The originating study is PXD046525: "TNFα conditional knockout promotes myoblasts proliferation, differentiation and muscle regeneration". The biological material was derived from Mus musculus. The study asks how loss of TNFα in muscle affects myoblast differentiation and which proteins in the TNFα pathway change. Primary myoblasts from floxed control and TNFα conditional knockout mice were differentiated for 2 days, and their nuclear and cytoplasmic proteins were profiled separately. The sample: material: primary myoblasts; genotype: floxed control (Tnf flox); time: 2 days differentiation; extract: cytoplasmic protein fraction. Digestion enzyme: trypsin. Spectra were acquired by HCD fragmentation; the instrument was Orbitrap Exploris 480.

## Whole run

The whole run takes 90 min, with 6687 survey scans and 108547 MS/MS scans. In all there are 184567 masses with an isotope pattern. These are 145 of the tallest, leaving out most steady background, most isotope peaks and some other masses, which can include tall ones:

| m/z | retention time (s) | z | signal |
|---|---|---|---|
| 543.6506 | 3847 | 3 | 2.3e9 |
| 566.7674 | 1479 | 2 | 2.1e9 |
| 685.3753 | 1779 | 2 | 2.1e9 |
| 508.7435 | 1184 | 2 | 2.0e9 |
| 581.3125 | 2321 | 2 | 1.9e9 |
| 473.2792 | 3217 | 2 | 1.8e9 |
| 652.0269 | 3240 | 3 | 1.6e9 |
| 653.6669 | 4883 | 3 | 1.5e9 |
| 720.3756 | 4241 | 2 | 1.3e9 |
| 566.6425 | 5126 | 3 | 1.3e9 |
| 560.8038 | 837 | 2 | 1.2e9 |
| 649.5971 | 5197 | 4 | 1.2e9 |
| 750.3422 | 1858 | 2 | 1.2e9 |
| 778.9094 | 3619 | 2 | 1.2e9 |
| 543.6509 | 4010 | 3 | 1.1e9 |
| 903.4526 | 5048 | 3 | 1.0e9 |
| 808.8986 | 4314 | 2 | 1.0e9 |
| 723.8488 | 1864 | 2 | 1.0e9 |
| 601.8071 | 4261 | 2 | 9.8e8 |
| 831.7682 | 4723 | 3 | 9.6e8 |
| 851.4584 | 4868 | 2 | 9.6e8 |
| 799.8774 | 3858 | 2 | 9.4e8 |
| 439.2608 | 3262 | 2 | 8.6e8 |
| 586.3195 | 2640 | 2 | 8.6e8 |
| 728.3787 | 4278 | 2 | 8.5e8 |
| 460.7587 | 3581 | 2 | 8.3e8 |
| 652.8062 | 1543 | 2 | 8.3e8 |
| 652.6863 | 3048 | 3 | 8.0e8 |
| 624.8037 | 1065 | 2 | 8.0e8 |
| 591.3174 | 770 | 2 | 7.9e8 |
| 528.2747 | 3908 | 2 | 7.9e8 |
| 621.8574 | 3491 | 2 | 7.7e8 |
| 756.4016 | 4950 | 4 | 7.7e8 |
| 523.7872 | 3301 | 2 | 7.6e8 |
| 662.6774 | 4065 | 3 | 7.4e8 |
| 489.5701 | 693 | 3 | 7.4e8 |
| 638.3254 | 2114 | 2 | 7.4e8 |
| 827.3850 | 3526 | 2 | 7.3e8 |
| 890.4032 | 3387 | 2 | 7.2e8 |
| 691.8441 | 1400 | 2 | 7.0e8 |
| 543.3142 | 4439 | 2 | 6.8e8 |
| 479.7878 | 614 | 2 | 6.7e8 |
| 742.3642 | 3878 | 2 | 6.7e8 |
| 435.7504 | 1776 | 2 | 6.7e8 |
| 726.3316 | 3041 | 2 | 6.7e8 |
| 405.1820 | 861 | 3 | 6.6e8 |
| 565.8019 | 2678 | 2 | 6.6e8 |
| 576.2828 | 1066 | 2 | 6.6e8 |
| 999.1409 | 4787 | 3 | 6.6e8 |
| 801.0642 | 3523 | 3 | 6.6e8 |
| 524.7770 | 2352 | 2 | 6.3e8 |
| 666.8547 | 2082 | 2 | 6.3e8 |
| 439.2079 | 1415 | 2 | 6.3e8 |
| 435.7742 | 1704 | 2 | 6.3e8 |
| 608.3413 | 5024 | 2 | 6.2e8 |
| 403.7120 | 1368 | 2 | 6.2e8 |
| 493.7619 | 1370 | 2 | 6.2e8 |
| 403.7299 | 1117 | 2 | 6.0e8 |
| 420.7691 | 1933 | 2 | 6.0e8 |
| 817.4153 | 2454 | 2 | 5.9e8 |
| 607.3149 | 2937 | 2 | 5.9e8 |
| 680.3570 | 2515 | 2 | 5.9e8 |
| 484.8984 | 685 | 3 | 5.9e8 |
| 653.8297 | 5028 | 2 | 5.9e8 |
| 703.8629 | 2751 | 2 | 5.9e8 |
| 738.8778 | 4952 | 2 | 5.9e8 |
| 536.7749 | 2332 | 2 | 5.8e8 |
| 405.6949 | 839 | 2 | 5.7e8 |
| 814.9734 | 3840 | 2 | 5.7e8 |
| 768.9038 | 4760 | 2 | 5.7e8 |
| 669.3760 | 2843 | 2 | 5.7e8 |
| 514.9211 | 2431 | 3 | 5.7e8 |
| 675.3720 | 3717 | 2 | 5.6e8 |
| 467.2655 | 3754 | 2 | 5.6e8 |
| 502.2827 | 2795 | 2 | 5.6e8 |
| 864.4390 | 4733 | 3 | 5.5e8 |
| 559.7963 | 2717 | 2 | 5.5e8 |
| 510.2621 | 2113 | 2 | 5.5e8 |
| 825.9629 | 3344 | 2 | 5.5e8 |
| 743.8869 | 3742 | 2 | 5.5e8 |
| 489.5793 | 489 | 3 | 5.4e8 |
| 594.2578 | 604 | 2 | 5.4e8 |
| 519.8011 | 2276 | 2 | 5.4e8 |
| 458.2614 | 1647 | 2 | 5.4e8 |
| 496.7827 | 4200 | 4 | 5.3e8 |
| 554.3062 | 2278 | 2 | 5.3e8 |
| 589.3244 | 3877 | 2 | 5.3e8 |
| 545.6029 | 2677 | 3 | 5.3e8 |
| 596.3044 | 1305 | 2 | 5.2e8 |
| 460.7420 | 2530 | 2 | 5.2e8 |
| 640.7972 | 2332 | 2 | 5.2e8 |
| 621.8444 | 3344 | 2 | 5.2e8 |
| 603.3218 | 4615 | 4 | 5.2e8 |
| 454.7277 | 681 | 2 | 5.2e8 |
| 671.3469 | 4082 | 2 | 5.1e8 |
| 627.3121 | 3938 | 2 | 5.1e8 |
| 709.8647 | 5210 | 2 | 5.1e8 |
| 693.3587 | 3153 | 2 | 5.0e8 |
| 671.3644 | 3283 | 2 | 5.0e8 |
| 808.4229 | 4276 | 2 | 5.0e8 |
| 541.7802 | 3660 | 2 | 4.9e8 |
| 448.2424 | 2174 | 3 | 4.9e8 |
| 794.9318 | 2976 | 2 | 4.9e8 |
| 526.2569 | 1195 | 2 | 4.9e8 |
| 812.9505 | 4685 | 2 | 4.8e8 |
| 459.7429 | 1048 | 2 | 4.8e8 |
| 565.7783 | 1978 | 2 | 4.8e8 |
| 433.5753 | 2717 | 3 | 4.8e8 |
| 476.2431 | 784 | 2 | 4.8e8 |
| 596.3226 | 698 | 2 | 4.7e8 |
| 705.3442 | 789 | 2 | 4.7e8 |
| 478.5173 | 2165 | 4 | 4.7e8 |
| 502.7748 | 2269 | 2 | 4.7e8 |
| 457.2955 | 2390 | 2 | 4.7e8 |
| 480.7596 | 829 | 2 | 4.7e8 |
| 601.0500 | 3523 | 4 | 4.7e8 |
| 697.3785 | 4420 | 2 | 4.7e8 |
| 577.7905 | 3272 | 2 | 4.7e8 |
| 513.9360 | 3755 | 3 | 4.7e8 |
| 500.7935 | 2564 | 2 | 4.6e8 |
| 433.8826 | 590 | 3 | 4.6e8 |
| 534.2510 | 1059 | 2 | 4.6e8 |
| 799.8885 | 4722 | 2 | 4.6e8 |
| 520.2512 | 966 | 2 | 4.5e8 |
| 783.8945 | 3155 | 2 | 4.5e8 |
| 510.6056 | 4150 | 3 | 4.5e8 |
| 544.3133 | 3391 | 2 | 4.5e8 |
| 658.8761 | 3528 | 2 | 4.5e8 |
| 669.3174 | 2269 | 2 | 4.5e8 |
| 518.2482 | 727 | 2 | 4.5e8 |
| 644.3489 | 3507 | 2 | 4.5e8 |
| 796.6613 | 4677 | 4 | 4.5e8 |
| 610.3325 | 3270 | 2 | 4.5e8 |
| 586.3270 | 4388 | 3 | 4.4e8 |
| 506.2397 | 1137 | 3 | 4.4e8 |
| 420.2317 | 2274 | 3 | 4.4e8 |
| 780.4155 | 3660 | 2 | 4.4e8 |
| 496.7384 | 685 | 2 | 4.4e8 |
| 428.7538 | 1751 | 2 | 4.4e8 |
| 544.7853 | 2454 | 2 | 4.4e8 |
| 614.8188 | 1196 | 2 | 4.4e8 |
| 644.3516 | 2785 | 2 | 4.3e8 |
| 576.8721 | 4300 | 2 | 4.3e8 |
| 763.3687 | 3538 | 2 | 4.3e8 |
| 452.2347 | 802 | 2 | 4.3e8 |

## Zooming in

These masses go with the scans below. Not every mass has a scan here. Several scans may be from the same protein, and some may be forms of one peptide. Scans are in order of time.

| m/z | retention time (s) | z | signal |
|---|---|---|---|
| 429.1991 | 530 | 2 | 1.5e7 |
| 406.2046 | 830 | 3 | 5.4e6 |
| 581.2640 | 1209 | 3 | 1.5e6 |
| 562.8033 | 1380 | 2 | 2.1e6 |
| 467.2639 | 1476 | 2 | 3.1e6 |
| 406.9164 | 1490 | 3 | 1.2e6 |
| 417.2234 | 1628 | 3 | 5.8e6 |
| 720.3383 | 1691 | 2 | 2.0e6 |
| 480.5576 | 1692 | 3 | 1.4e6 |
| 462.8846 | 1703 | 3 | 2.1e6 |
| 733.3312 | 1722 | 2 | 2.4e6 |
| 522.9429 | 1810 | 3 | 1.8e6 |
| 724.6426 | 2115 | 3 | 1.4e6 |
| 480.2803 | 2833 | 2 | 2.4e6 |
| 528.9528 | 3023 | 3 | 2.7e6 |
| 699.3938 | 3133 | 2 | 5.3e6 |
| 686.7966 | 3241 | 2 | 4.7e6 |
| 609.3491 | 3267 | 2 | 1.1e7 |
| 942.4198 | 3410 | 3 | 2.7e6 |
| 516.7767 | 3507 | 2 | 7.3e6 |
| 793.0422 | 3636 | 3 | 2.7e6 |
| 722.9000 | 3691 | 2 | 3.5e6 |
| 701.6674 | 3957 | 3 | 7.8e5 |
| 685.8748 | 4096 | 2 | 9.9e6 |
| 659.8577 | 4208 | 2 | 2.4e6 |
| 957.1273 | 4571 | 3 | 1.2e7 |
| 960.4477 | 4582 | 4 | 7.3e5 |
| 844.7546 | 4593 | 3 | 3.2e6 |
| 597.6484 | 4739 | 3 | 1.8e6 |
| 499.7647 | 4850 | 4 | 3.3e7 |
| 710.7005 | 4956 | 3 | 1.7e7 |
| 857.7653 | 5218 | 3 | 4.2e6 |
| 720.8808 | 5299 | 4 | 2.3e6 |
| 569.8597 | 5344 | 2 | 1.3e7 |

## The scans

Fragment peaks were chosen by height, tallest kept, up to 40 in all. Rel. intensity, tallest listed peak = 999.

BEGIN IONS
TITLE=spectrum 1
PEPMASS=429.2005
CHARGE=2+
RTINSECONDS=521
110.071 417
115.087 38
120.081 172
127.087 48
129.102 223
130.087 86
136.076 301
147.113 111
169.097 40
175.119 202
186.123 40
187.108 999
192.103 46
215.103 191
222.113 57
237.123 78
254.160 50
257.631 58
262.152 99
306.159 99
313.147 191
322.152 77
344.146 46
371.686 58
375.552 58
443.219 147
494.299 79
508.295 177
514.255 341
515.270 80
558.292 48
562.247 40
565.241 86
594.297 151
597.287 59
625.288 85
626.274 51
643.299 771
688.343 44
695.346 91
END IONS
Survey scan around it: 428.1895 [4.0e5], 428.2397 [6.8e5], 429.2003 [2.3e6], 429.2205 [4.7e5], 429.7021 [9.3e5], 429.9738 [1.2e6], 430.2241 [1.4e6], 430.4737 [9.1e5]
Sequences that fit: {"DVEAHMR": "99%"}
Source protein: E3 ubiquitin-protein ligase PDZRN3 (Pdzrn3, Q69ZS0)
Fragment annotation: 110.071 -> Imm-H, 175.119 -> y1, 187.108 -> a2, 215.103 -> b2, 257.631 -> y4++, 306.159 -> y2, 313.147 -> y5-H2O++, 322.152 -> y5++, 344.146 -> b3, 371.686 -> y6++, 443.219 -> y3, 514.255 -> y4, 625.288 -> y5-H2O, 626.274 -> y5-NH3, 643.299 -> y5

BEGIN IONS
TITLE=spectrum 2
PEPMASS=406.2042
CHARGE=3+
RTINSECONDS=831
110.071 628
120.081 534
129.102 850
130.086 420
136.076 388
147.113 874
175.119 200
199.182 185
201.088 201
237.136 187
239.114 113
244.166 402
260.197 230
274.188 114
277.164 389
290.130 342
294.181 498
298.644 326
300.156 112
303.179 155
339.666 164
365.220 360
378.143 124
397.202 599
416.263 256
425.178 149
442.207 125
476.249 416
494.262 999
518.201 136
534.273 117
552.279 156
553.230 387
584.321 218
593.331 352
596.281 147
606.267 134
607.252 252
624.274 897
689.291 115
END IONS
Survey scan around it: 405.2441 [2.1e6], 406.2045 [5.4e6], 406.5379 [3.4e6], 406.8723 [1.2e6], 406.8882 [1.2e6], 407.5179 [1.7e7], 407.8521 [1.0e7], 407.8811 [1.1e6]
Sequences that fit: {"ATHDQAVEAFK": "99%"}
Source protein: E3 ubiquitin-protein ligase PDZRN3 (Pdzrn3, Q69ZS0)
Fragment annotation: 110.071 -> Imm-H, 120.081 -> Imm-F, 129.102 -> y1-H2O, 130.086 -> y1-NH3, 147.113 -> y1, 201.088 -> EA internal, 239.114 -> TH internal, 294.181 -> y2, 300.156 -> AVE internal, 365.220 -> y3, 425.178 -> b4, 476.249 -> y4-H2O, 494.262 -> y4, 593.331 -> y5, 596.281 -> a6, 606.267 -> b6-H2O, 607.252 -> b6-NH3, 624.274 -> b6

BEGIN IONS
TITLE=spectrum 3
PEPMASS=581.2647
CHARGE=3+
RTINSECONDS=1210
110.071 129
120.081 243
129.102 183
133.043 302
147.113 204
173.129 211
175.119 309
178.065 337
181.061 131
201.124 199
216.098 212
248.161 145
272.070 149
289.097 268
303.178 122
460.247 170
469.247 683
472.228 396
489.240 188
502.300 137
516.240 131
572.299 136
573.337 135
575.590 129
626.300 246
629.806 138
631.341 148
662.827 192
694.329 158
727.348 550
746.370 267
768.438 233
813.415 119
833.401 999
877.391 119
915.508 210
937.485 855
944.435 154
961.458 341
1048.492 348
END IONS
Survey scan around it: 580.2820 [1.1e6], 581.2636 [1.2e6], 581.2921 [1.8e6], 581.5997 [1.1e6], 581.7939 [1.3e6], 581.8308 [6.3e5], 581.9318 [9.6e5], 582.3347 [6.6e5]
Sequences that fit: {"C(cam)QEGC(cam)GLPLTHGEQR": "99%"}
Source protein: E3 ubiquitin-protein ligase PDZRN3 (Pdzrn3, Q69ZS0)
Fragment annotation: 110.071 -> Imm-H, 133.043 -> a1, 175.119 -> y1, 272.070 -> b2-NH3, 289.097 -> b2, 303.178 -> y2, 469.247 -> y8++, 489.240 -> y4, 575.590 -> p-NH3+++, 626.300 -> y5, 662.827 -> y12++, 727.348 -> y6, 937.485 -> y8
Probable second peptide in the scan: LSQSDEDVIR/2 at m/z 581.29, with 201.124 -> b2, 502.300 -> y4, 631.341 -> y5, 746.370 -> y6, 833.401 -> y7, 961.458 -> y8, 1048.492 -> y9

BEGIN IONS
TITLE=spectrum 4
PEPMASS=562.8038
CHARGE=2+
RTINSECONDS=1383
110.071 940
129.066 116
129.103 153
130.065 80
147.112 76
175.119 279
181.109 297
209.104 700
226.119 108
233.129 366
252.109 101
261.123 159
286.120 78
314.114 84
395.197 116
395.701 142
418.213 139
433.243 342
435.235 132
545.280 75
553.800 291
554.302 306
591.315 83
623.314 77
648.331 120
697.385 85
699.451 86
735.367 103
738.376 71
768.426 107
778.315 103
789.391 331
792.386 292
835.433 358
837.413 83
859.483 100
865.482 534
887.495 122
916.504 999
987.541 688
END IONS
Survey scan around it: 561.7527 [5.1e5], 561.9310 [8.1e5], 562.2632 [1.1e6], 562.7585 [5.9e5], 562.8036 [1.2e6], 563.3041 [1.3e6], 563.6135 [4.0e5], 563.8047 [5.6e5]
Sequences that fit: {"HAGC(cam)GQLLLR": "99%"}
Source protein: E3 ubiquitin-protein ligase PDZRN3 (Pdzrn3, Q69ZS0)
Fragment annotation: 110.071 -> Imm-H, 129.066 -> AG internal, 175.119 -> y1, 181.109 -> a2, 209.104 -> b2, 553.800 -> p-H2O++, 554.302 -> p-H2O++ 13C, 699.451 -> y6, 859.483 -> y7, 916.504 -> y8, 987.541 -> y9

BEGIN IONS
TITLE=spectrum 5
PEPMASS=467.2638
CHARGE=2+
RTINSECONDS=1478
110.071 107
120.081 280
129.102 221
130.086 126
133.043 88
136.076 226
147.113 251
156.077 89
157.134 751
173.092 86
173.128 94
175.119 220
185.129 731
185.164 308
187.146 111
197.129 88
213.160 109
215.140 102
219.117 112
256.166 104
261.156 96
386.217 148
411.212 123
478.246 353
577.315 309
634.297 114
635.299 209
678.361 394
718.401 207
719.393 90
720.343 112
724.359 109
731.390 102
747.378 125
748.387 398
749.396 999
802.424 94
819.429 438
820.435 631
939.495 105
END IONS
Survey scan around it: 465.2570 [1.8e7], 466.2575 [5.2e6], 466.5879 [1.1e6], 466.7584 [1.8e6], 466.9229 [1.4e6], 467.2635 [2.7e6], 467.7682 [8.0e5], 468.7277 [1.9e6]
Sequences that fit: {"LAATVATMR": "99%"}
Source protein: Conserved oligomeric Golgi complex subunit 7 (Cog7, Q3UM29)
Fragment annotation: 157.134 -> a2, 173.092 -> AT internal, 175.119 -> y1, 185.129 -> b2, 256.166 -> b3, 478.246 -> y4, 577.315 -> y5, 678.361 -> y6, 731.390 -> y7-H2O, 749.396 -> y7, 802.424 -> y8-H2O, 820.435 -> y8

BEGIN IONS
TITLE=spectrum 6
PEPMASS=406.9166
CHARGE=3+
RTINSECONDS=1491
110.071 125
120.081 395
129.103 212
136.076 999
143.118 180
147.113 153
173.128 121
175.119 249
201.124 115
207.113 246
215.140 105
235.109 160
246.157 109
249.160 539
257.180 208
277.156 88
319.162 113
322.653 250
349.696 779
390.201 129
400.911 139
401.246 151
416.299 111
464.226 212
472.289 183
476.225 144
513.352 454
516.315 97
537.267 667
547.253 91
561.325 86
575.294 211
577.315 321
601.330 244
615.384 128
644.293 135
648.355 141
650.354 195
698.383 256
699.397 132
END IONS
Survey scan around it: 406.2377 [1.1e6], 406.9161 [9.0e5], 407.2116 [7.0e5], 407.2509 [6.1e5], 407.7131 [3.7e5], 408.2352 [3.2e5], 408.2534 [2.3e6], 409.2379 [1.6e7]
Sequences that fit: {"ELNHVLPLKR": "90%"}
Source protein: E3 ubiquitin-protein ligase PDZRN3 (Pdzrn3, Q69ZS0)
Fragment annotation: 110.071 -> Imm-H, 175.119 -> y1, 215.140 -> a2, 257.180 -> y4++, 400.911 -> p-H2O+++, 401.246 -> p-NH3+++, 416.299 -> y3, 476.225 -> b4-H2O, 513.352 -> y4, 575.294 -> b5-H2O

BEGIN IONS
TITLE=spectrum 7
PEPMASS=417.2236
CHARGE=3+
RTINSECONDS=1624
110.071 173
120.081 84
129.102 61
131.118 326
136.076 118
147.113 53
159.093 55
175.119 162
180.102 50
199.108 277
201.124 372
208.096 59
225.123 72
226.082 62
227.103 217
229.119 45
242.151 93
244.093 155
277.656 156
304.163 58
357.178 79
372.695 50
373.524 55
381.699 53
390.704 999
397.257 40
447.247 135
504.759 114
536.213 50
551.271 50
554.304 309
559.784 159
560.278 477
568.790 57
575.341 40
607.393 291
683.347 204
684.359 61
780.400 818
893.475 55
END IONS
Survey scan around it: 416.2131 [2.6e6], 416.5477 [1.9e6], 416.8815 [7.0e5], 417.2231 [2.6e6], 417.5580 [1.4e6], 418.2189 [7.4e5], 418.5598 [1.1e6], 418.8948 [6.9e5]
Sequences that fit: {"LQDLPEHLER": "99%"}
Source protein: E3 ubiquitin-protein ligase PDZRN3 (Pdzrn3, Q69ZS0)
Fragment annotation: 110.071 -> Imm-H, 175.119 -> y1, 199.108 -> PE-CO internal, 201.124 -> DL-CO internal, 225.123 -> b2-NH3, 227.103 -> PE internal, 229.119 -> DL internal, 242.151 -> b2, 244.093 -> QD internal, 277.656 -> y4++, 304.163 -> y2, 357.178 -> b3, 381.699 -> y6-H2O++, 390.704 -> y6++, 447.247 -> y7++, 504.759 -> y8++, 554.304 -> y4, 559.784 -> y9-H2O++, 560.278 -> y9-NH3++, 568.790 -> y9++, 683.347 -> y5, 780.400 -> y6

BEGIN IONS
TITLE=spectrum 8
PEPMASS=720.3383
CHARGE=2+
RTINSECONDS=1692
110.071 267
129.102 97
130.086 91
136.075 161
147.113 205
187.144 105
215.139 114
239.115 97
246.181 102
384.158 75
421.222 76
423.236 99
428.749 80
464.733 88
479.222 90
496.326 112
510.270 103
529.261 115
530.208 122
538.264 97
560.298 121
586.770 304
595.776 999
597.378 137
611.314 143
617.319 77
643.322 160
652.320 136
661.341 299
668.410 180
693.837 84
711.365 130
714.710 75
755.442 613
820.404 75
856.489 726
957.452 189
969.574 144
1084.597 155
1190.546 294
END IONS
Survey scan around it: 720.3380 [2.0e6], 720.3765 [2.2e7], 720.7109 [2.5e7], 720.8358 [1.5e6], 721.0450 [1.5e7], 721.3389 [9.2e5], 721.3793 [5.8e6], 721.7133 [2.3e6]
Sequences that fit: {"GYYVHQDMLGEK": "90%"}
Source protein: Protein arginine methyltransferase NDUFAF7, mitochondrial (Ndufaf7, Q9CWG8)
Fragment annotation: 110.071 -> Imm-H, 129.102 -> y1-H2O, 130.086 -> y1-NH3, 136.075 -> Imm-Y, 147.113 -> y1, 384.158 -> b3, 479.222 -> y8++, 957.452 -> y8

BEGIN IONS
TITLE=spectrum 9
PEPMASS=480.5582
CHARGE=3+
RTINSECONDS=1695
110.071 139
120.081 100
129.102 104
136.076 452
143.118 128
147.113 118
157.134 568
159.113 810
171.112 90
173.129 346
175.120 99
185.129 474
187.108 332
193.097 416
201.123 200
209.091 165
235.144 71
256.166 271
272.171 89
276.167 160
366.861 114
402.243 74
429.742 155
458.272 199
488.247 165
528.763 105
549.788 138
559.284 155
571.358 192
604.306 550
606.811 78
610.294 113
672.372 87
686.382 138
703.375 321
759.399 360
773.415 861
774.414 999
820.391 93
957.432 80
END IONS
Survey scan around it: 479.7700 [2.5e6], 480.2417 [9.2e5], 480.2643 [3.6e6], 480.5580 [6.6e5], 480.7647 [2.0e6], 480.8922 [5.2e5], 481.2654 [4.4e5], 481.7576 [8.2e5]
Sequences that fit: {"GYYVHQDMLGEK": "90%"}
Source protein: Protein arginine methyltransferase NDUFAF7, mitochondrial (Ndufaf7, Q9CWG8)
Fragment annotation: 110.071 -> Imm-H, 129.102 -> y1-H2O, 136.076 -> Imm-Y, 147.113 -> y1, 193.097 -> a2, 528.763 -> y9++, 559.284 -> y5-H2O, 610.294 -> y10++, 820.391 -> y7
Probable second peptide in the scan: SVSDLSVPR/2 at m/z 480.26, with 175.120 -> y1, 187.108 -> b2, 272.171 -> y2, 458.272 -> y4, 571.358 -> y5, 686.382 -> y6, 773.415 -> y7

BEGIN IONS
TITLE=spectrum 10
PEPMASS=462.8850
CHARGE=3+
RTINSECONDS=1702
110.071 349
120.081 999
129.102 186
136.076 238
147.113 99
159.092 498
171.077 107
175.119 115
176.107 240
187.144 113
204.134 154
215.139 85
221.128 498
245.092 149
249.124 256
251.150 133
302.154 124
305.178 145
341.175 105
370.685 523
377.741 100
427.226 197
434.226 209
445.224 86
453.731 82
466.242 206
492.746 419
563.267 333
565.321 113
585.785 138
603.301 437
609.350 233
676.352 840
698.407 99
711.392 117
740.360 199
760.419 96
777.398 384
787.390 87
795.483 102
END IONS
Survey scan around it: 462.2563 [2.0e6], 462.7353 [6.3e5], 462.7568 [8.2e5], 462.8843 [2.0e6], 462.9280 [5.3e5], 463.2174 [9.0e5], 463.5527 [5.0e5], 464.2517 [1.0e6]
Sequences that fit: {"ESWMLHHSGFR": "99%"}
Source protein: E3 ubiquitin-protein ligase PDZRN3 (Pdzrn3, Q69ZS0)
Fragment annotation: 110.071 -> Imm-H, 120.081 -> Imm-F, 159.092 -> Imm-W, 175.119 -> y1, 251.150 -> LH internal, 302.154 -> y5++, 370.685 -> y6++, 427.226 -> y7++, 466.242 -> y4, 492.746 -> y8++, 585.785 -> y9++, 603.301 -> y5, 740.360 -> y6

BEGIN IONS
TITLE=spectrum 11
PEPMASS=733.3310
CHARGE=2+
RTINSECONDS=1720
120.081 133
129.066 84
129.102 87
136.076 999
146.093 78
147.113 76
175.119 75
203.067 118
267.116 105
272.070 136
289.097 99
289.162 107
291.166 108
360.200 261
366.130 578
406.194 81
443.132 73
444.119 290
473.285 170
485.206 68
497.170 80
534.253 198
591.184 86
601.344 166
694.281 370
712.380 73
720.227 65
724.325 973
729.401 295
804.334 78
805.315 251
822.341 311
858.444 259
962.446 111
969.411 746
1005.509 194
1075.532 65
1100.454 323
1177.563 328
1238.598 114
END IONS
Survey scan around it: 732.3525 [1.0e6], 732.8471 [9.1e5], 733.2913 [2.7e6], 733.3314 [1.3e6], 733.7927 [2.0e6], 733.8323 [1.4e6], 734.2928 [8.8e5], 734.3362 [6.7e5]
Sequences that fit: {"QC(cam)GDFEQQLANR": "99%"}
Source protein: Conserved oligomeric Golgi complex subunit 7 (Cog7, Q3UM29)
Fragment annotation: 120.081 -> Imm-F, 175.119 -> y1, 272.070 -> b2-NH3, 289.097 -> b2, 289.162 -> y2, 360.200 -> y3, 443.132 -> b4-H2O, 444.119 -> b4-NH3, 473.285 -> y4, 591.184 -> b5-NH3, 601.344 -> y5, 712.380 -> y6-NH3, 720.227 -> b6-NH3, 724.325 -> p-H2O++, 729.401 -> y6, 858.444 -> y7, 1005.509 -> y8, 1177.563 -> y10
Probable second peptide in the scan: SDYMFQC(cam)GADGSK/2 at m/z 733.29, with 147.113 -> y1, 203.067 -> b2, 291.166 -> y3, 366.130 -> b3, 406.194 -> y4, 497.170 -> b4, 534.253 -> y6, 694.281 -> y7, 822.341 -> y8, 969.411 -> y9, 1100.454 -> y10

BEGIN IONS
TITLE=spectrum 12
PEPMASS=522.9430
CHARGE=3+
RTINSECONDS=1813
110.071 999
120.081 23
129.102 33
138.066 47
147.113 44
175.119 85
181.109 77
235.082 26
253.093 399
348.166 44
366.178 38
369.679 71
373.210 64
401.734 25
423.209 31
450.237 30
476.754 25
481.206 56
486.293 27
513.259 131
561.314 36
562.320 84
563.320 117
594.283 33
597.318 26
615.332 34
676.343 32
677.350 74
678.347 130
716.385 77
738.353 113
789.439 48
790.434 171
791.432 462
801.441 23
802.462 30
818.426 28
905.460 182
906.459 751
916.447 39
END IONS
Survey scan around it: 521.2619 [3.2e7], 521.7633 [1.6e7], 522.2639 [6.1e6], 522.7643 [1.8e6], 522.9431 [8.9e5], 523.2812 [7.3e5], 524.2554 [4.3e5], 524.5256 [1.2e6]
Sequences that fit: {"RHELSDITELPEK": "99%"}
Source protein: E3 ubiquitin-protein ligase PDZRN3 (Pdzrn3, Q69ZS0)
Fragment annotation: 110.071 -> Imm-H, 129.102 -> y1-H2O, 147.113 -> y1, 369.679 -> b6++, 373.210 -> y3, 423.209 -> b3, 476.754 -> b8++, 486.293 -> y4, 597.318 -> y5-H2O, 615.332 -> y5, 716.385 -> y6, 738.353 -> b6

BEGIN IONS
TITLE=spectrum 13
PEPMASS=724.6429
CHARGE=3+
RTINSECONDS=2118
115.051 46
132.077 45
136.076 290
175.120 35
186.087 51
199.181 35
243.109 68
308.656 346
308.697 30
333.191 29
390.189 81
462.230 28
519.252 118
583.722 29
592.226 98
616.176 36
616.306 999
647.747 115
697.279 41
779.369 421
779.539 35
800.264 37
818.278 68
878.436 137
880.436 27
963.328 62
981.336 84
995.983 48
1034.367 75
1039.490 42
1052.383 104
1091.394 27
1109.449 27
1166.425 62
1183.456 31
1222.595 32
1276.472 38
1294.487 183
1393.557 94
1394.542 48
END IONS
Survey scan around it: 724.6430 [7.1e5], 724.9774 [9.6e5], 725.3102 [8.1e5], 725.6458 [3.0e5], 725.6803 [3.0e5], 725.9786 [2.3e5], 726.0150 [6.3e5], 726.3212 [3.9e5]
Sequences that fit: {"EN(deam)EC(cam)HFYAGGQVYPGEASR": "90%"}
Source protein: Peroxiredoxin-4 (Prdx4, O08807)
Fragment annotation: 115.051 -> GG internal, 136.076 -> Imm-Y, 175.120 -> y1, 186.087 -> GQ internal, 243.109 -> GGQ internal, 308.656 -> y6++, 333.191 -> y3, 390.189 -> y7++, 462.230 -> y4, 519.252 -> y5, 583.722 -> b10++, 616.306 -> y6, 647.747 -> b11++, 697.279 -> b12++, 779.369 -> y7, 800.264 -> b6-H2O, 818.278 -> b6, 878.436 -> y8, 963.328 -> b7-H2O, 981.336 -> b7, 1034.367 -> b8-H2O, 1052.383 -> b8, 1091.394 -> b9-H2O, 1166.425 -> b10, 1276.472 -> b11-H2O, 1294.487 -> b11, 1393.557 -> b12

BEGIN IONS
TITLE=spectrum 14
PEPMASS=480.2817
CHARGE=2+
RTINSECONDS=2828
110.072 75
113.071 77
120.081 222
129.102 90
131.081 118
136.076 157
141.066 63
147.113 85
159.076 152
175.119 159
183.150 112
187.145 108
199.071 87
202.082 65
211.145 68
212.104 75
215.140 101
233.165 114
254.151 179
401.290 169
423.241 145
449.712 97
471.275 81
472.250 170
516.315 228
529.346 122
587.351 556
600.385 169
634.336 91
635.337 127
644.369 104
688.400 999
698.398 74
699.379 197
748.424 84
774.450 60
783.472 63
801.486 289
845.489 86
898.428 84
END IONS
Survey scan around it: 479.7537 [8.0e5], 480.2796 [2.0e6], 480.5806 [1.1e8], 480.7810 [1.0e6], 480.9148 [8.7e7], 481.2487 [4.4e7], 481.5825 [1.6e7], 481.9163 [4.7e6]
Sequences that fit: {"GTLTADILR": "99%"}
Source protein: Protein arginine methyltransferase NDUFAF7, mitochondrial (Ndufaf7, Q9CWG8)
Fragment annotation: 131.081 -> a2, 141.066 -> b2-H2O, 159.076 -> b2, 175.119 -> y1, 187.145 -> TL-CO internal, 215.140 -> TL internal, 254.151 -> b3-H2O, 401.290 -> y3, 471.275 -> p-H2O++, 516.315 -> y4, 587.351 -> y5, 688.400 -> y6, 783.472 -> y7-H2O, 801.486 -> y7

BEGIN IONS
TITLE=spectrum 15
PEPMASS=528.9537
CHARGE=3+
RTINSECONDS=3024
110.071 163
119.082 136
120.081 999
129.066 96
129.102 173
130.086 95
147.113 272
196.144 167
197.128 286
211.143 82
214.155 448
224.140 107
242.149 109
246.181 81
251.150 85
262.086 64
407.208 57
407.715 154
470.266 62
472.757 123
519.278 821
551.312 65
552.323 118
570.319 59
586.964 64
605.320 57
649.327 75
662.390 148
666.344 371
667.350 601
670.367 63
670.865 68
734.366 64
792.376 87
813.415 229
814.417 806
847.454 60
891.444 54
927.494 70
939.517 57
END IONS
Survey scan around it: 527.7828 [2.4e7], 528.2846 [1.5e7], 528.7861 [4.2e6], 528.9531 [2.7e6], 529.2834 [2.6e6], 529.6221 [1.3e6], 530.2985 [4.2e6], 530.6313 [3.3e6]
Sequences that fit: {"TC(cam)AISIHLVEVSQK": "90%"}
Source protein: Protein arginine methyltransferase NDUFAF7, mitochondrial (Ndufaf7, Q9CWG8)
Fragment annotation: 110.071 -> Imm-H, 129.102 -> y1-H2O, 130.086 -> y1-NH3, 147.113 -> y1, 262.086 -> b2, 470.266 -> y8++, 570.319 -> y10++, 662.390 -> y12++, 939.517 -> y8

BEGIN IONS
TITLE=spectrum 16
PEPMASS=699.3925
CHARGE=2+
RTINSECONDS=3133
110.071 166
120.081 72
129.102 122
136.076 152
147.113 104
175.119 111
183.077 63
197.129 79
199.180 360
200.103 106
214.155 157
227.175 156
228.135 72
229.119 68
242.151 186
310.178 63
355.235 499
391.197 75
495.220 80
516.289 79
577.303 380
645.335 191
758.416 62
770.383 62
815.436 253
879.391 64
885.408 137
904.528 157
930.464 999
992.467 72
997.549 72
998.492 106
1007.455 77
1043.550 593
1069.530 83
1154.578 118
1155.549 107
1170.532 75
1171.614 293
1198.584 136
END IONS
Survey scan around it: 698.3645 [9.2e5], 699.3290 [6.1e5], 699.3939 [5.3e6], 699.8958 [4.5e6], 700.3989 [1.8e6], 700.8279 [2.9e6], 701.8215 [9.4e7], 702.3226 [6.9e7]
Sequences that fit: {"IIQIN(deam)GIEVQNR": "99%"}
Source protein: E3 ubiquitin-protein ligase PDZRN3 (Pdzrn3, Q69ZS0)
Fragment annotation: 175.119 -> y1, 199.180 -> a2, 214.155 -> IQ-CO internal, 227.175 -> b2, 228.135 -> VQ internal, 229.119 -> IN(deam) internal, 242.151 -> IQ internal, 355.235 -> b3, 516.289 -> y4, 577.303 -> y10-H2O++, 645.335 -> y5, 758.416 -> y6, 815.436 -> y7, 930.464 -> y8, 1043.550 -> y9, 1154.578 -> y10-NH3, 1171.614 -> y10

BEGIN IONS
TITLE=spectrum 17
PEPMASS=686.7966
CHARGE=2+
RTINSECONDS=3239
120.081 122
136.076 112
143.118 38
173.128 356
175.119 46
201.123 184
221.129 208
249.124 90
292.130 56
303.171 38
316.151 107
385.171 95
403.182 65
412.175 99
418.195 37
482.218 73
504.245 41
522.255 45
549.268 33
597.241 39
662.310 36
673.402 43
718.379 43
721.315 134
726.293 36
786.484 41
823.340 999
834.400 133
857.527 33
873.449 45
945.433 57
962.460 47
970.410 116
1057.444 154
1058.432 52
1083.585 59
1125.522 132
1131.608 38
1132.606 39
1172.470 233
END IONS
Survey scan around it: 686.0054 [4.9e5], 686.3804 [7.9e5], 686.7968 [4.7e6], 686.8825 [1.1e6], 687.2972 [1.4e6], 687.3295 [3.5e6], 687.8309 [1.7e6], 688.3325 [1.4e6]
Sequences that fit: {"SLDSFPEDFC(cam)R": "99%"}
Source protein: N-terminal kinase-like protein (Scyl1, Q9EQC5)
Fragment annotation: 120.081 -> Imm-F, 173.128 -> a2, 175.119 -> y1, 201.123 -> b2, 316.151 -> b3, 385.171 -> b4-H2O, 403.182 -> b4, 412.175 -> y6++, 482.218 -> y3, 597.241 -> y4, 726.293 -> y5, 823.340 -> y6, 970.410 -> y7, 1057.444 -> y8, 1172.470 -> y9
Probable second peptide in the scan: TFYQIGDSWEK/2 at m/z 687.32, with 249.124 -> b2, 549.268 -> y4, 721.315 -> y6, 834.400 -> y7, 962.460 -> y8, 1125.522 -> y9

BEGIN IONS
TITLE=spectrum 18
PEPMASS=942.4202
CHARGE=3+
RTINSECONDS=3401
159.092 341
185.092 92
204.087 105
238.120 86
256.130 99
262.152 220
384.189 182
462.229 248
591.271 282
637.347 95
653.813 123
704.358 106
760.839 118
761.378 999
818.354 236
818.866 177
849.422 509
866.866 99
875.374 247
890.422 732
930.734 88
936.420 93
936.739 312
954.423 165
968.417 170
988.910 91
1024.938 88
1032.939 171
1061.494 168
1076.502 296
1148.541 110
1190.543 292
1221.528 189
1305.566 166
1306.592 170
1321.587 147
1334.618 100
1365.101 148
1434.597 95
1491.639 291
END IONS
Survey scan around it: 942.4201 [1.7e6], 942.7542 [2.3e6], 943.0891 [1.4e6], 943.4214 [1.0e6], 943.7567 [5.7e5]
Sequences that fit: {"PSAQPRPDPDSWGEDNWEGLEAESR": "99%"}
Source protein: N-terminal kinase-like protein (Scyl1, Q9EQC5)
Fragment annotation: 159.092 -> Imm-W, 185.092 -> b2, 238.120 -> b3-H2O, 256.130 -> b3, 262.152 -> y2, 384.189 -> b4, 462.229 -> y4, 591.271 -> y5, 637.347 -> b6, 704.358 -> y6, 760.839 -> b14++, 761.378 -> y7, 818.354 -> b15++, 849.422 -> b8, 866.866 -> b16-NH3++, 875.374 -> b16++, 890.422 -> y8, 936.420 -> p-H2O+++, 936.739 -> p-NH3+++, 968.417 -> b17++, 988.910 -> y17++, 1032.939 -> b18++, 1061.494 -> b10, 1076.502 -> y9, 1148.541 -> b11, 1190.543 -> y10, 1221.528 -> y21++, 1305.566 -> y11, 1334.618 -> b12, 1434.597 -> y12, 1491.639 -> y13

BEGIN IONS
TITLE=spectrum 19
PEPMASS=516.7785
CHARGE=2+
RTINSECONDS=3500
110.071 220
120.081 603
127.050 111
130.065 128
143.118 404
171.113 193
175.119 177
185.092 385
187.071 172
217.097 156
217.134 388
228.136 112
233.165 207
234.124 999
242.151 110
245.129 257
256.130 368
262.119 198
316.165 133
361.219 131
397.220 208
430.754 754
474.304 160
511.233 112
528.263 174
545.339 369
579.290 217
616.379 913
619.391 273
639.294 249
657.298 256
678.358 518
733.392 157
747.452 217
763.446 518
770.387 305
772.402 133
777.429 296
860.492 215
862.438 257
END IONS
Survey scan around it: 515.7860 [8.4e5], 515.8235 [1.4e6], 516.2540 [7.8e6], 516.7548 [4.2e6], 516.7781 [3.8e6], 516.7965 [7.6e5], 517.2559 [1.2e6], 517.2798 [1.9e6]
Sequences that fit: {"GDPFAALSVR": "99%"}
Source protein: N-terminal kinase-like protein (Scyl1, Q9EQC5)
Fragment annotation: 120.081 -> Imm-F, 175.119 -> y1, 316.165 -> PFA internal, 361.219 -> y3, 430.754 -> y8++, 474.304 -> y4, 545.339 -> y5, 616.379 -> y6, 763.446 -> y7, 860.492 -> y8

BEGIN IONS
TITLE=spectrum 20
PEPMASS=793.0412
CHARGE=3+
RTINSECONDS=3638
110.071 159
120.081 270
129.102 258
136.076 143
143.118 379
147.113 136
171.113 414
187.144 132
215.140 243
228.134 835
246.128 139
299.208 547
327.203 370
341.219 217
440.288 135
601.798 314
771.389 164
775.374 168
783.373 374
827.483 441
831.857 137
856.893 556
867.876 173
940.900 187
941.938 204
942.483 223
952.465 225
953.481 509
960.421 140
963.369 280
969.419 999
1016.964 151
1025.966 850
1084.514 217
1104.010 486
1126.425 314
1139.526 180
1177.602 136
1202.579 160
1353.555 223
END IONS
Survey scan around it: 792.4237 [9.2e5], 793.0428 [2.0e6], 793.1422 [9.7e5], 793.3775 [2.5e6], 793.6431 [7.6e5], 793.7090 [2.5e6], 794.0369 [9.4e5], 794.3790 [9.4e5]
Sequences that fit: {"VAGVLGFAATHNLYSMDDC(cam)AHK": "99%"}
Source protein: N-terminal kinase-like protein (Scyl1, Q9EQC5)
Fragment annotation: 110.071 -> Imm-H, 120.081 -> Imm-F, 129.102 -> y1-H2O, 136.076 -> Imm-Y, 143.118 -> a2, 147.113 -> y1, 171.113 -> b2, 228.134 -> b3, 299.208 -> a4, 327.203 -> b4, 341.219 -> AGVL internal, 440.288 -> b5, 831.857 -> y14++, 940.900 -> y16++, 960.421 -> y17-H2O++, 963.369 -> y8, 969.419 -> y17++, 1016.964 -> y18-H2O++, 1025.966 -> y18++, 1104.010 -> y20++, 1126.425 -> y9, 1139.526 -> y21++, 1353.555 -> y11

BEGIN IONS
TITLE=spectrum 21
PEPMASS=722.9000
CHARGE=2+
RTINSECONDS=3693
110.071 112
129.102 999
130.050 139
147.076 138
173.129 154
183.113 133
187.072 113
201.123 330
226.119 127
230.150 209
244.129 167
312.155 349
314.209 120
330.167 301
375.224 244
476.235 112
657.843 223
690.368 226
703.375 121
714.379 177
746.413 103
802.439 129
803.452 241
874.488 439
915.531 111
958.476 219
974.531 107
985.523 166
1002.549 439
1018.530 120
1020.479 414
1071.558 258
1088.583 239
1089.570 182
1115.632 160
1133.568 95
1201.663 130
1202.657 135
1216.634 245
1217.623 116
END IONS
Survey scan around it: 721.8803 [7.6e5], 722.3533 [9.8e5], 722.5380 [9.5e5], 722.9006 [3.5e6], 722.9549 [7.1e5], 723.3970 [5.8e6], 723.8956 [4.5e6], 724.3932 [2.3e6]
Sequences that fit: {"LSEIQALTLAEEK": "99%"}
Source protein: Protein arginine methyltransferase NDUFAF7, mitochondrial (Ndufaf7, Q9CWG8)
Fragment annotation: 129.102 -> y1-H2O, 173.129 -> a2, 183.113 -> b2-H2O, 201.123 -> b2, 312.155 -> b3-H2O, 330.167 -> b3, 476.235 -> y4, 657.843 -> y12-NH3++, 690.368 -> y6, 803.452 -> y7, 874.488 -> y8, 985.523 -> y9-NH3, 1002.549 -> y9, 1115.632 -> y10

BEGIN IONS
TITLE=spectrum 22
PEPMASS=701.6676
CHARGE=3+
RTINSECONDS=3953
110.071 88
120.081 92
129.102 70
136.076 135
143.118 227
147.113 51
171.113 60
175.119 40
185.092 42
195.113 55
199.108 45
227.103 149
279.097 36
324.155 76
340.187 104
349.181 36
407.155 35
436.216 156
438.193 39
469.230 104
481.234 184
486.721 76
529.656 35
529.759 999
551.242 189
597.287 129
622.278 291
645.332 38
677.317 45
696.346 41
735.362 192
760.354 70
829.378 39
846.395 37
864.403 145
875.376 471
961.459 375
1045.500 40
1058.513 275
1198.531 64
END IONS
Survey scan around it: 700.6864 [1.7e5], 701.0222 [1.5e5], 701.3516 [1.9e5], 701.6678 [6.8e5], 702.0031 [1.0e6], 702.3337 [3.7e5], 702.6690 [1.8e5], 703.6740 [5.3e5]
Sequences that fit: {"GIPELEQYDPPELADSSSR": "99%"}
Source protein: N-terminal kinase-like protein (Scyl1, Q9EQC5)
Fragment annotation: 136.076 -> Imm-Y, 143.118 -> a2, 171.113 -> b2, 175.119 -> y1, 195.113 -> PP internal, 199.108 -> PE-CO internal, 227.103 -> PE internal, 279.097 -> YD internal, 324.155 -> PPE internal, 340.187 -> IPE internal, 349.181 -> y3, 407.155 -> QYD internal, 436.216 -> y4, 469.230 -> PELE internal, 481.234 -> y9++, 529.759 -> y10++, 551.242 -> y5, 597.287 -> PELEQ internal, 622.278 -> y6, 735.362 -> y7, 760.354 -> PELEQY internal, 846.395 -> y8-H2O, 864.403 -> y8, 961.459 -> y9, 1058.513 -> y10

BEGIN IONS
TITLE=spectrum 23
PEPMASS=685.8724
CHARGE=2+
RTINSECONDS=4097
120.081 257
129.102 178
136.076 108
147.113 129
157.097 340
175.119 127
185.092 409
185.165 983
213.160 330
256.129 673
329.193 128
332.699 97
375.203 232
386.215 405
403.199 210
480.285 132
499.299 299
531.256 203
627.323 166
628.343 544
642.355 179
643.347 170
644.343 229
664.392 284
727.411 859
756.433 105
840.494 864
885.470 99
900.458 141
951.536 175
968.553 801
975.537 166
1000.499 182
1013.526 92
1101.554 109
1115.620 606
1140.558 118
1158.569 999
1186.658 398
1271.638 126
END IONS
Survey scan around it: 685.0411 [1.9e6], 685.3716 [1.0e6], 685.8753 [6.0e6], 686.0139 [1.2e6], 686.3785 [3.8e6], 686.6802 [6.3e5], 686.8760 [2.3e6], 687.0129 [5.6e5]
Sequences that fit: {"SPAFQLVELGPGR": "90%"}
Source protein: Protein arginine methyltransferase NDUFAF7, mitochondrial (Ndufaf7, Q9CWG8)
Fragment annotation: 120.081 -> Imm-F, 157.097 -> a2, 175.119 -> y1, 185.092 -> b2, 256.129 -> b3, 329.193 -> y3, 375.203 -> a4, 386.215 -> y4, 403.199 -> b4, 499.299 -> y5, 531.256 -> b5, 628.343 -> y6, 642.355 -> y12++, 644.343 -> b6, 727.411 -> y7, 840.494 -> y8, 968.553 -> y9, 1115.620 -> y10, 1186.658 -> y11
Probable second peptide in the scan: VLGTDELYGYLK/2 at m/z 685.86, with 147.113 -> y1, 213.160 -> b2, 480.285 -> y4, 643.347 -> y5, 756.433 -> y6, 885.470 -> y7, 1000.499 -> y8, 1101.554 -> y9, 1158.569 -> y10

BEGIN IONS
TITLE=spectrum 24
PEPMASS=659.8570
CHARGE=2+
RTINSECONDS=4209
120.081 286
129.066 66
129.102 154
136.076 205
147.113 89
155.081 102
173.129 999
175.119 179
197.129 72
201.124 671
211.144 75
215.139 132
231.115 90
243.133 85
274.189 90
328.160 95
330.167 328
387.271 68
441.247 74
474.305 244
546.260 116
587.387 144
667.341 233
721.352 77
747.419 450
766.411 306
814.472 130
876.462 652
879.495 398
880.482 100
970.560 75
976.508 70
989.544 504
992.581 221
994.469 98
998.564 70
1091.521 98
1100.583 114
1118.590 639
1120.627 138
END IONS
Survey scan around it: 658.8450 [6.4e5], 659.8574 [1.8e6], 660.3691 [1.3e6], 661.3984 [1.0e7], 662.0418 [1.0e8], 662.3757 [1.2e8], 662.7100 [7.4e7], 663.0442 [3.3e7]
Sequences that fit: {"SIELEC(cam)LSIVR": "99%"}
Source protein: E3 ubiquitin-protein ligase PDZRN3 (Pdzrn3, Q69ZS0)
Fragment annotation: 173.129 -> a2, 175.119 -> y1, 201.124 -> b2, 215.139 -> IE-CO internal, 243.133 -> IE internal, 274.189 -> y2, 330.167 -> b3, 387.271 -> y3, 474.305 -> y4, 587.387 -> y5, 747.419 -> y6, 876.462 -> y7, 989.544 -> y8, 1100.583 -> y9-H2O, 1118.590 -> y9
Probable second peptide in the scan: GAAGALLVYDITR/2 at m/z 660.37, with 129.066 -> b2, 328.160 -> b5, 441.247 -> b6, 667.341 -> y5, 766.411 -> y6, 879.495 -> y7, 992.581 -> y8

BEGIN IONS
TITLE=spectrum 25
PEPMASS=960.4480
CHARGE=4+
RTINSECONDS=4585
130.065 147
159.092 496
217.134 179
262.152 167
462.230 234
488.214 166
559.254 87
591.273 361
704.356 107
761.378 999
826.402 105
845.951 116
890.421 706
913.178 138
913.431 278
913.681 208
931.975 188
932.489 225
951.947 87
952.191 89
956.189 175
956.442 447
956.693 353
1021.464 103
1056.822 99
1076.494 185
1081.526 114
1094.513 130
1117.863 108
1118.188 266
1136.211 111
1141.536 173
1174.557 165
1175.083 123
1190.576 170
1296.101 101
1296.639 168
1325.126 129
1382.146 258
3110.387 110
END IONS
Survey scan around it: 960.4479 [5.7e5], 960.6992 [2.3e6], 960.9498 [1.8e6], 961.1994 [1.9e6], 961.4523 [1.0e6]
Compared with scan 18, the neutral mass is about 1013.52 Da heavier. Recurring here: that scan's y2, y4, y5, y6, y7, y8 and y9. Shifted by that mass, divided by the ion's charge: scan 18's b15++ to 1325.126 (b25++ here), b16++ to 1382.146 (b26++ here).
Sequences that fit: {"GDPFAALSVRPSAQPRPDPDSWGEDNWEGLEAESR": "90%"}
Source protein: N-terminal kinase-like protein (Scyl1, Q9EQC5)
Fragment annotation: 159.092 -> Imm-W, 262.152 -> y2, 462.230 -> y4, 488.214 -> b5, 559.254 -> b6, 591.273 -> y5, 704.356 -> y6, 761.378 -> y7, 890.421 -> y8, 931.975 -> b18++, 956.189 -> p-NH3++++, 956.442 -> p-NH3++++ 13C, 956.693 -> p-NH3++++ 13C2, 1076.494 -> y9, 1081.526 -> b21++, 1117.863 -> y30+++, 1118.188 -> y30+++ 13C, 1141.536 -> y31+++, 1174.557 -> b22++, 1190.576 -> y32+++, 1325.126 -> b25++, 1382.146 -> b26++

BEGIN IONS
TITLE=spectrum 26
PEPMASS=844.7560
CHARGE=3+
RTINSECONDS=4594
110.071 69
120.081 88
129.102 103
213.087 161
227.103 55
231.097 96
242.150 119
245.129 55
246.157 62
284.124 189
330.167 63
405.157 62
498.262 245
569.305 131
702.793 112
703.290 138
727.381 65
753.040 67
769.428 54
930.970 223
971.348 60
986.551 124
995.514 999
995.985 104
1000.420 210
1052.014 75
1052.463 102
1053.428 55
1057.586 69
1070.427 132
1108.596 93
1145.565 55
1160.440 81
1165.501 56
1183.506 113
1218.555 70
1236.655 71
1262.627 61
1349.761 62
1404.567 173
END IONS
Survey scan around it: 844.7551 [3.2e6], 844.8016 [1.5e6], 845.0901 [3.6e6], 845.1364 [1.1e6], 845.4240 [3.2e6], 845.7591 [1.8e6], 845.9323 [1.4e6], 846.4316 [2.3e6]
Sequences that fit: {"ATMQTYC(cam)DVILQIPEVTPHSTK": "90%"}
Source protein: Conserved oligomeric Golgi complex subunit 7 (Cog7, Q3UM29)
Fragment annotation: 110.071 -> Imm-H, 129.102 -> y1-H2O, 227.103 -> PE internal, 242.150 -> LQ internal, 330.167 -> EVT internal, 498.262 -> y9++, 569.305 -> y5, 769.428 -> y7, 971.348 -> b8, 995.514 -> y9, 1070.427 -> b9, 1108.596 -> y10, 1165.501 -> b10-H2O, 1183.506 -> b10, 1236.655 -> y11, 1349.761 -> y12

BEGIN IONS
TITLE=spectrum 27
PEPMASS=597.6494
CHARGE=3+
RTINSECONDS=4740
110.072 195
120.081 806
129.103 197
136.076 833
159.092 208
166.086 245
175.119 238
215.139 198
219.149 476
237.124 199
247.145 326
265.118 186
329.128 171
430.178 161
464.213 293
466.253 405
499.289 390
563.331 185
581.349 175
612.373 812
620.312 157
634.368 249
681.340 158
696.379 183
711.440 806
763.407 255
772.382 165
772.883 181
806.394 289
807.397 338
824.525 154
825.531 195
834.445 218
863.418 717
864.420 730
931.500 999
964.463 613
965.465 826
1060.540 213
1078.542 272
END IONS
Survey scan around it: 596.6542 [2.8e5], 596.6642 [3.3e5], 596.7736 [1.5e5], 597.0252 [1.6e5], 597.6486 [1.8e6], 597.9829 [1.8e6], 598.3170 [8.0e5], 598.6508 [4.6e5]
Sequences that fit: {"FVLAPC(cam)ATPAEAFIQR": "90%"}
Source protein: Protein arginine methyltransferase NDUFAF7, mitochondrial (Ndufaf7, Q9CWG8)
Fragment annotation: 120.081 -> Imm-F, 175.119 -> y1, 219.149 -> a2, 247.145 -> b2, 329.128 -> APC(cam) internal, 430.178 -> PC(cam)AT internal, 466.253 -> y8++, 563.331 -> y4, 634.368 -> y5, 763.407 -> y6, 834.445 -> y7, 931.500 -> y8

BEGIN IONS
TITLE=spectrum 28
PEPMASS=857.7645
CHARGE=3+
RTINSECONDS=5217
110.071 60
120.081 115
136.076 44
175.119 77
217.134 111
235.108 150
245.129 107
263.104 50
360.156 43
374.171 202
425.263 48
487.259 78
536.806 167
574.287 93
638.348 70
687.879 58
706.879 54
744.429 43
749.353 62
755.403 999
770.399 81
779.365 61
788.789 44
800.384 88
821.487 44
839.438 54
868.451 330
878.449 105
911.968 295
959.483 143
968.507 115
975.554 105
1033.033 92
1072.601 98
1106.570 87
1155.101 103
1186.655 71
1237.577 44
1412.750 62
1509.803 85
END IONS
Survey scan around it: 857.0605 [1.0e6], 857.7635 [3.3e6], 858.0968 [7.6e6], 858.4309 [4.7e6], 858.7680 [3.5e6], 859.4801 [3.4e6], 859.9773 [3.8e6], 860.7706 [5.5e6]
Sequences that fit: {"DFPFELSPEPPEGGPPGPWILHR": "99%"}
Source protein: N-terminal kinase-like protein (Scyl1, Q9EQC5)
Fragment annotation: 110.071 -> Imm-H, 120.081 -> Imm-F, 175.119 -> y1, 217.134 -> FP-CO internal, 235.108 -> a2, 245.129 -> FP internal, 263.104 -> b2, 360.156 -> b3, 374.171 -> PFE internal, 425.263 -> y3, 487.259 -> PFEL internal, 536.806 -> y9++, 574.287 -> PFELS internal, 706.879 -> y13++, 749.353 -> b6, 755.403 -> y14++, 770.399 -> y21+++, 821.487 -> y6, 868.451 -> y16++, 911.968 -> y17++, 968.507 -> y18++, 975.554 -> y8, 1033.033 -> y19++, 1072.601 -> y9, 1106.570 -> y20++, 1155.101 -> y21++, 1186.655 -> y11, 1412.750 -> y13, 1509.803 -> y14

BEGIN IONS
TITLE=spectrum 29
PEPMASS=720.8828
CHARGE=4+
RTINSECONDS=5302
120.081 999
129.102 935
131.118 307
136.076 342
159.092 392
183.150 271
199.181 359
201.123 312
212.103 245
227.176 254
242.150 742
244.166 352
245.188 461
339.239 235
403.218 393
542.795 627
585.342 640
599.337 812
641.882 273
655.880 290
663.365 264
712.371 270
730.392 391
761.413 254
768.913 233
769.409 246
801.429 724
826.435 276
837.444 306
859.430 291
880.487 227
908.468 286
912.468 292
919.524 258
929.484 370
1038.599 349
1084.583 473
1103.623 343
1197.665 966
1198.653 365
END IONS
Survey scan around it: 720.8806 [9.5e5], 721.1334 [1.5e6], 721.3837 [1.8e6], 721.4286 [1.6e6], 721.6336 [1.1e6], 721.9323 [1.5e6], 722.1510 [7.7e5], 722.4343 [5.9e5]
Sequences that fit: {"LQLFIQEVNHAVEETSLQALQNMPK": "90%"}
Source protein: Conserved oligomeric Golgi complex subunit 7 (Cog7, Q3UM29)
Fragment annotation: 120.081 -> Imm-F, 129.102 -> y1-H2O, 242.150 -> b2, 244.166 -> y2, 730.392 -> y6, 761.413 -> b13++, 801.429 -> y7, 912.468 -> y8-NH3, 929.484 -> y8

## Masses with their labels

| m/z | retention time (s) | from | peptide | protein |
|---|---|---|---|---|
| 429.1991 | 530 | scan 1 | DVEAHMR | Pdzrn3 |
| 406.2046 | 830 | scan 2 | ATHDQAVEAFK | Pdzrn3 |
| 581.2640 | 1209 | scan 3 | C(cam)QEGC(cam)GLPLTHGEQR | Pdzrn3 |
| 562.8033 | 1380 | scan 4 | HAGC(cam)GQLLLR | Pdzrn3 |
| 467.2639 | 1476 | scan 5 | LAATVATMR | Cog7 |
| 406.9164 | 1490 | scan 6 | ELNHVLPLKR | Pdzrn3 |
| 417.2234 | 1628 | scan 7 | LQDLPEHLER | Pdzrn3 |
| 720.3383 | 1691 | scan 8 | GYYVHQDMLGEK | Ndufaf7 |
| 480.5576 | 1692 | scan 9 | GYYVHQDMLGEK | Ndufaf7 |
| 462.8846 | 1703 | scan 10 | ESWMLHHSGFR | Pdzrn3 |
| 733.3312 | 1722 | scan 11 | QC(cam)GDFEQQLANR | Cog7 |
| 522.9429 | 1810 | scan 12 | RHELSDITELPEK | Pdzrn3 |
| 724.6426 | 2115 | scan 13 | EN(deam)EC(cam)HFYAGGQVYPGEASR | Prdx4 |
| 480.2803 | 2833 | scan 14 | GTLTADILR | Ndufaf7 |
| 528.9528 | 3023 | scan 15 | TC(cam)AISIHLVEVSQK | Ndufaf7 |
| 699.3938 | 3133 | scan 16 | IIQIN(deam)GIEVQNR | Pdzrn3 |
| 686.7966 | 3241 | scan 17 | SLDSFPEDFC(cam)R | Scyl1 |
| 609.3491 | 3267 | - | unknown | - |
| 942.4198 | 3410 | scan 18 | PSAQPRPDPDSWGEDNWEGLEAESR | Scyl1 |
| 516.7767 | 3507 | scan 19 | GDPFAALSVR | Scyl1 |
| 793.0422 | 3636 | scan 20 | VAGVLGFAATHNLYSMDDC(cam)AHK | Scyl1 |
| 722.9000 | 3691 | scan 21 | LSEIQALTLAEEK | Ndufaf7 |
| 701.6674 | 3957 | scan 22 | GIPELEQYDPPELADSSSR | Scyl1 |
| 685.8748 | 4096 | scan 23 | SPAFQLVELGPGR | Ndufaf7 |
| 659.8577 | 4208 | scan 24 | SIELEC(cam)LSIVR | Pdzrn3 |
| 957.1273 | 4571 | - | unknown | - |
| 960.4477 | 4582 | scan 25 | GDPFAALSVRPSAQPRPDPDSWGEDNWEGLEAESR | Scyl1 |
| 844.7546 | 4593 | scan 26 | ATMQTYC(cam)DVILQIPEVTPHSTK | Cog7 |
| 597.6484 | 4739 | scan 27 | FVLAPC(cam)ATPAEAFIQR | Ndufaf7 |
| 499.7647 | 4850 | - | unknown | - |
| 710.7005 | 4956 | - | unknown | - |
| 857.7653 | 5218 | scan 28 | DFPFELSPEPPEGGPPGPWILHR | Scyl1 |
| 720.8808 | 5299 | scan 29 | LQLFIQEVNHAVEETSLQALQNMPK | Cog7 |
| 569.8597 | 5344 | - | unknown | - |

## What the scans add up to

- Scans 1, 2, 3, 4, 6, 7, 10, 12, 16 and 24: 10 peptides of E3 ubiquitin-protein ligase PDZRN3 (Pdzrn3, Q69ZS0). These scans cover residues 64-73, 95-104, 114-123, 125-131, 142-156, 315-325, 470-481, 695-705, 718-728 and 738-750 of its 1063 residues.
- Scans 5, 11, 26 and 29: 4 peptides of Conserved oligomeric Golgi complex subunit 7 (Cog7, Q3UM29). These scans cover residues 44-68, 481-492, 688-709 and 758-766 of its 770 residues.
- Scans 8, 9, 14, 15, 21, 23 and 27: 6 peptides of Protein arginine methyltransferase NDUFAF7, mitochondrial (Ndufaf7, Q9CWG8). These scans cover residues 68-79, 110-131, 142-168 and 245-260 of its 436 residues.
- Scans 17, 18, 19, 20, 22, 25 and 28: 7 peptides of N-terminal kinase-like protein (Scyl1, Q9EQC5). These scans cover residues 11-33, 177-195, 300-310, 485-506 and 732-766 of its 806 residues.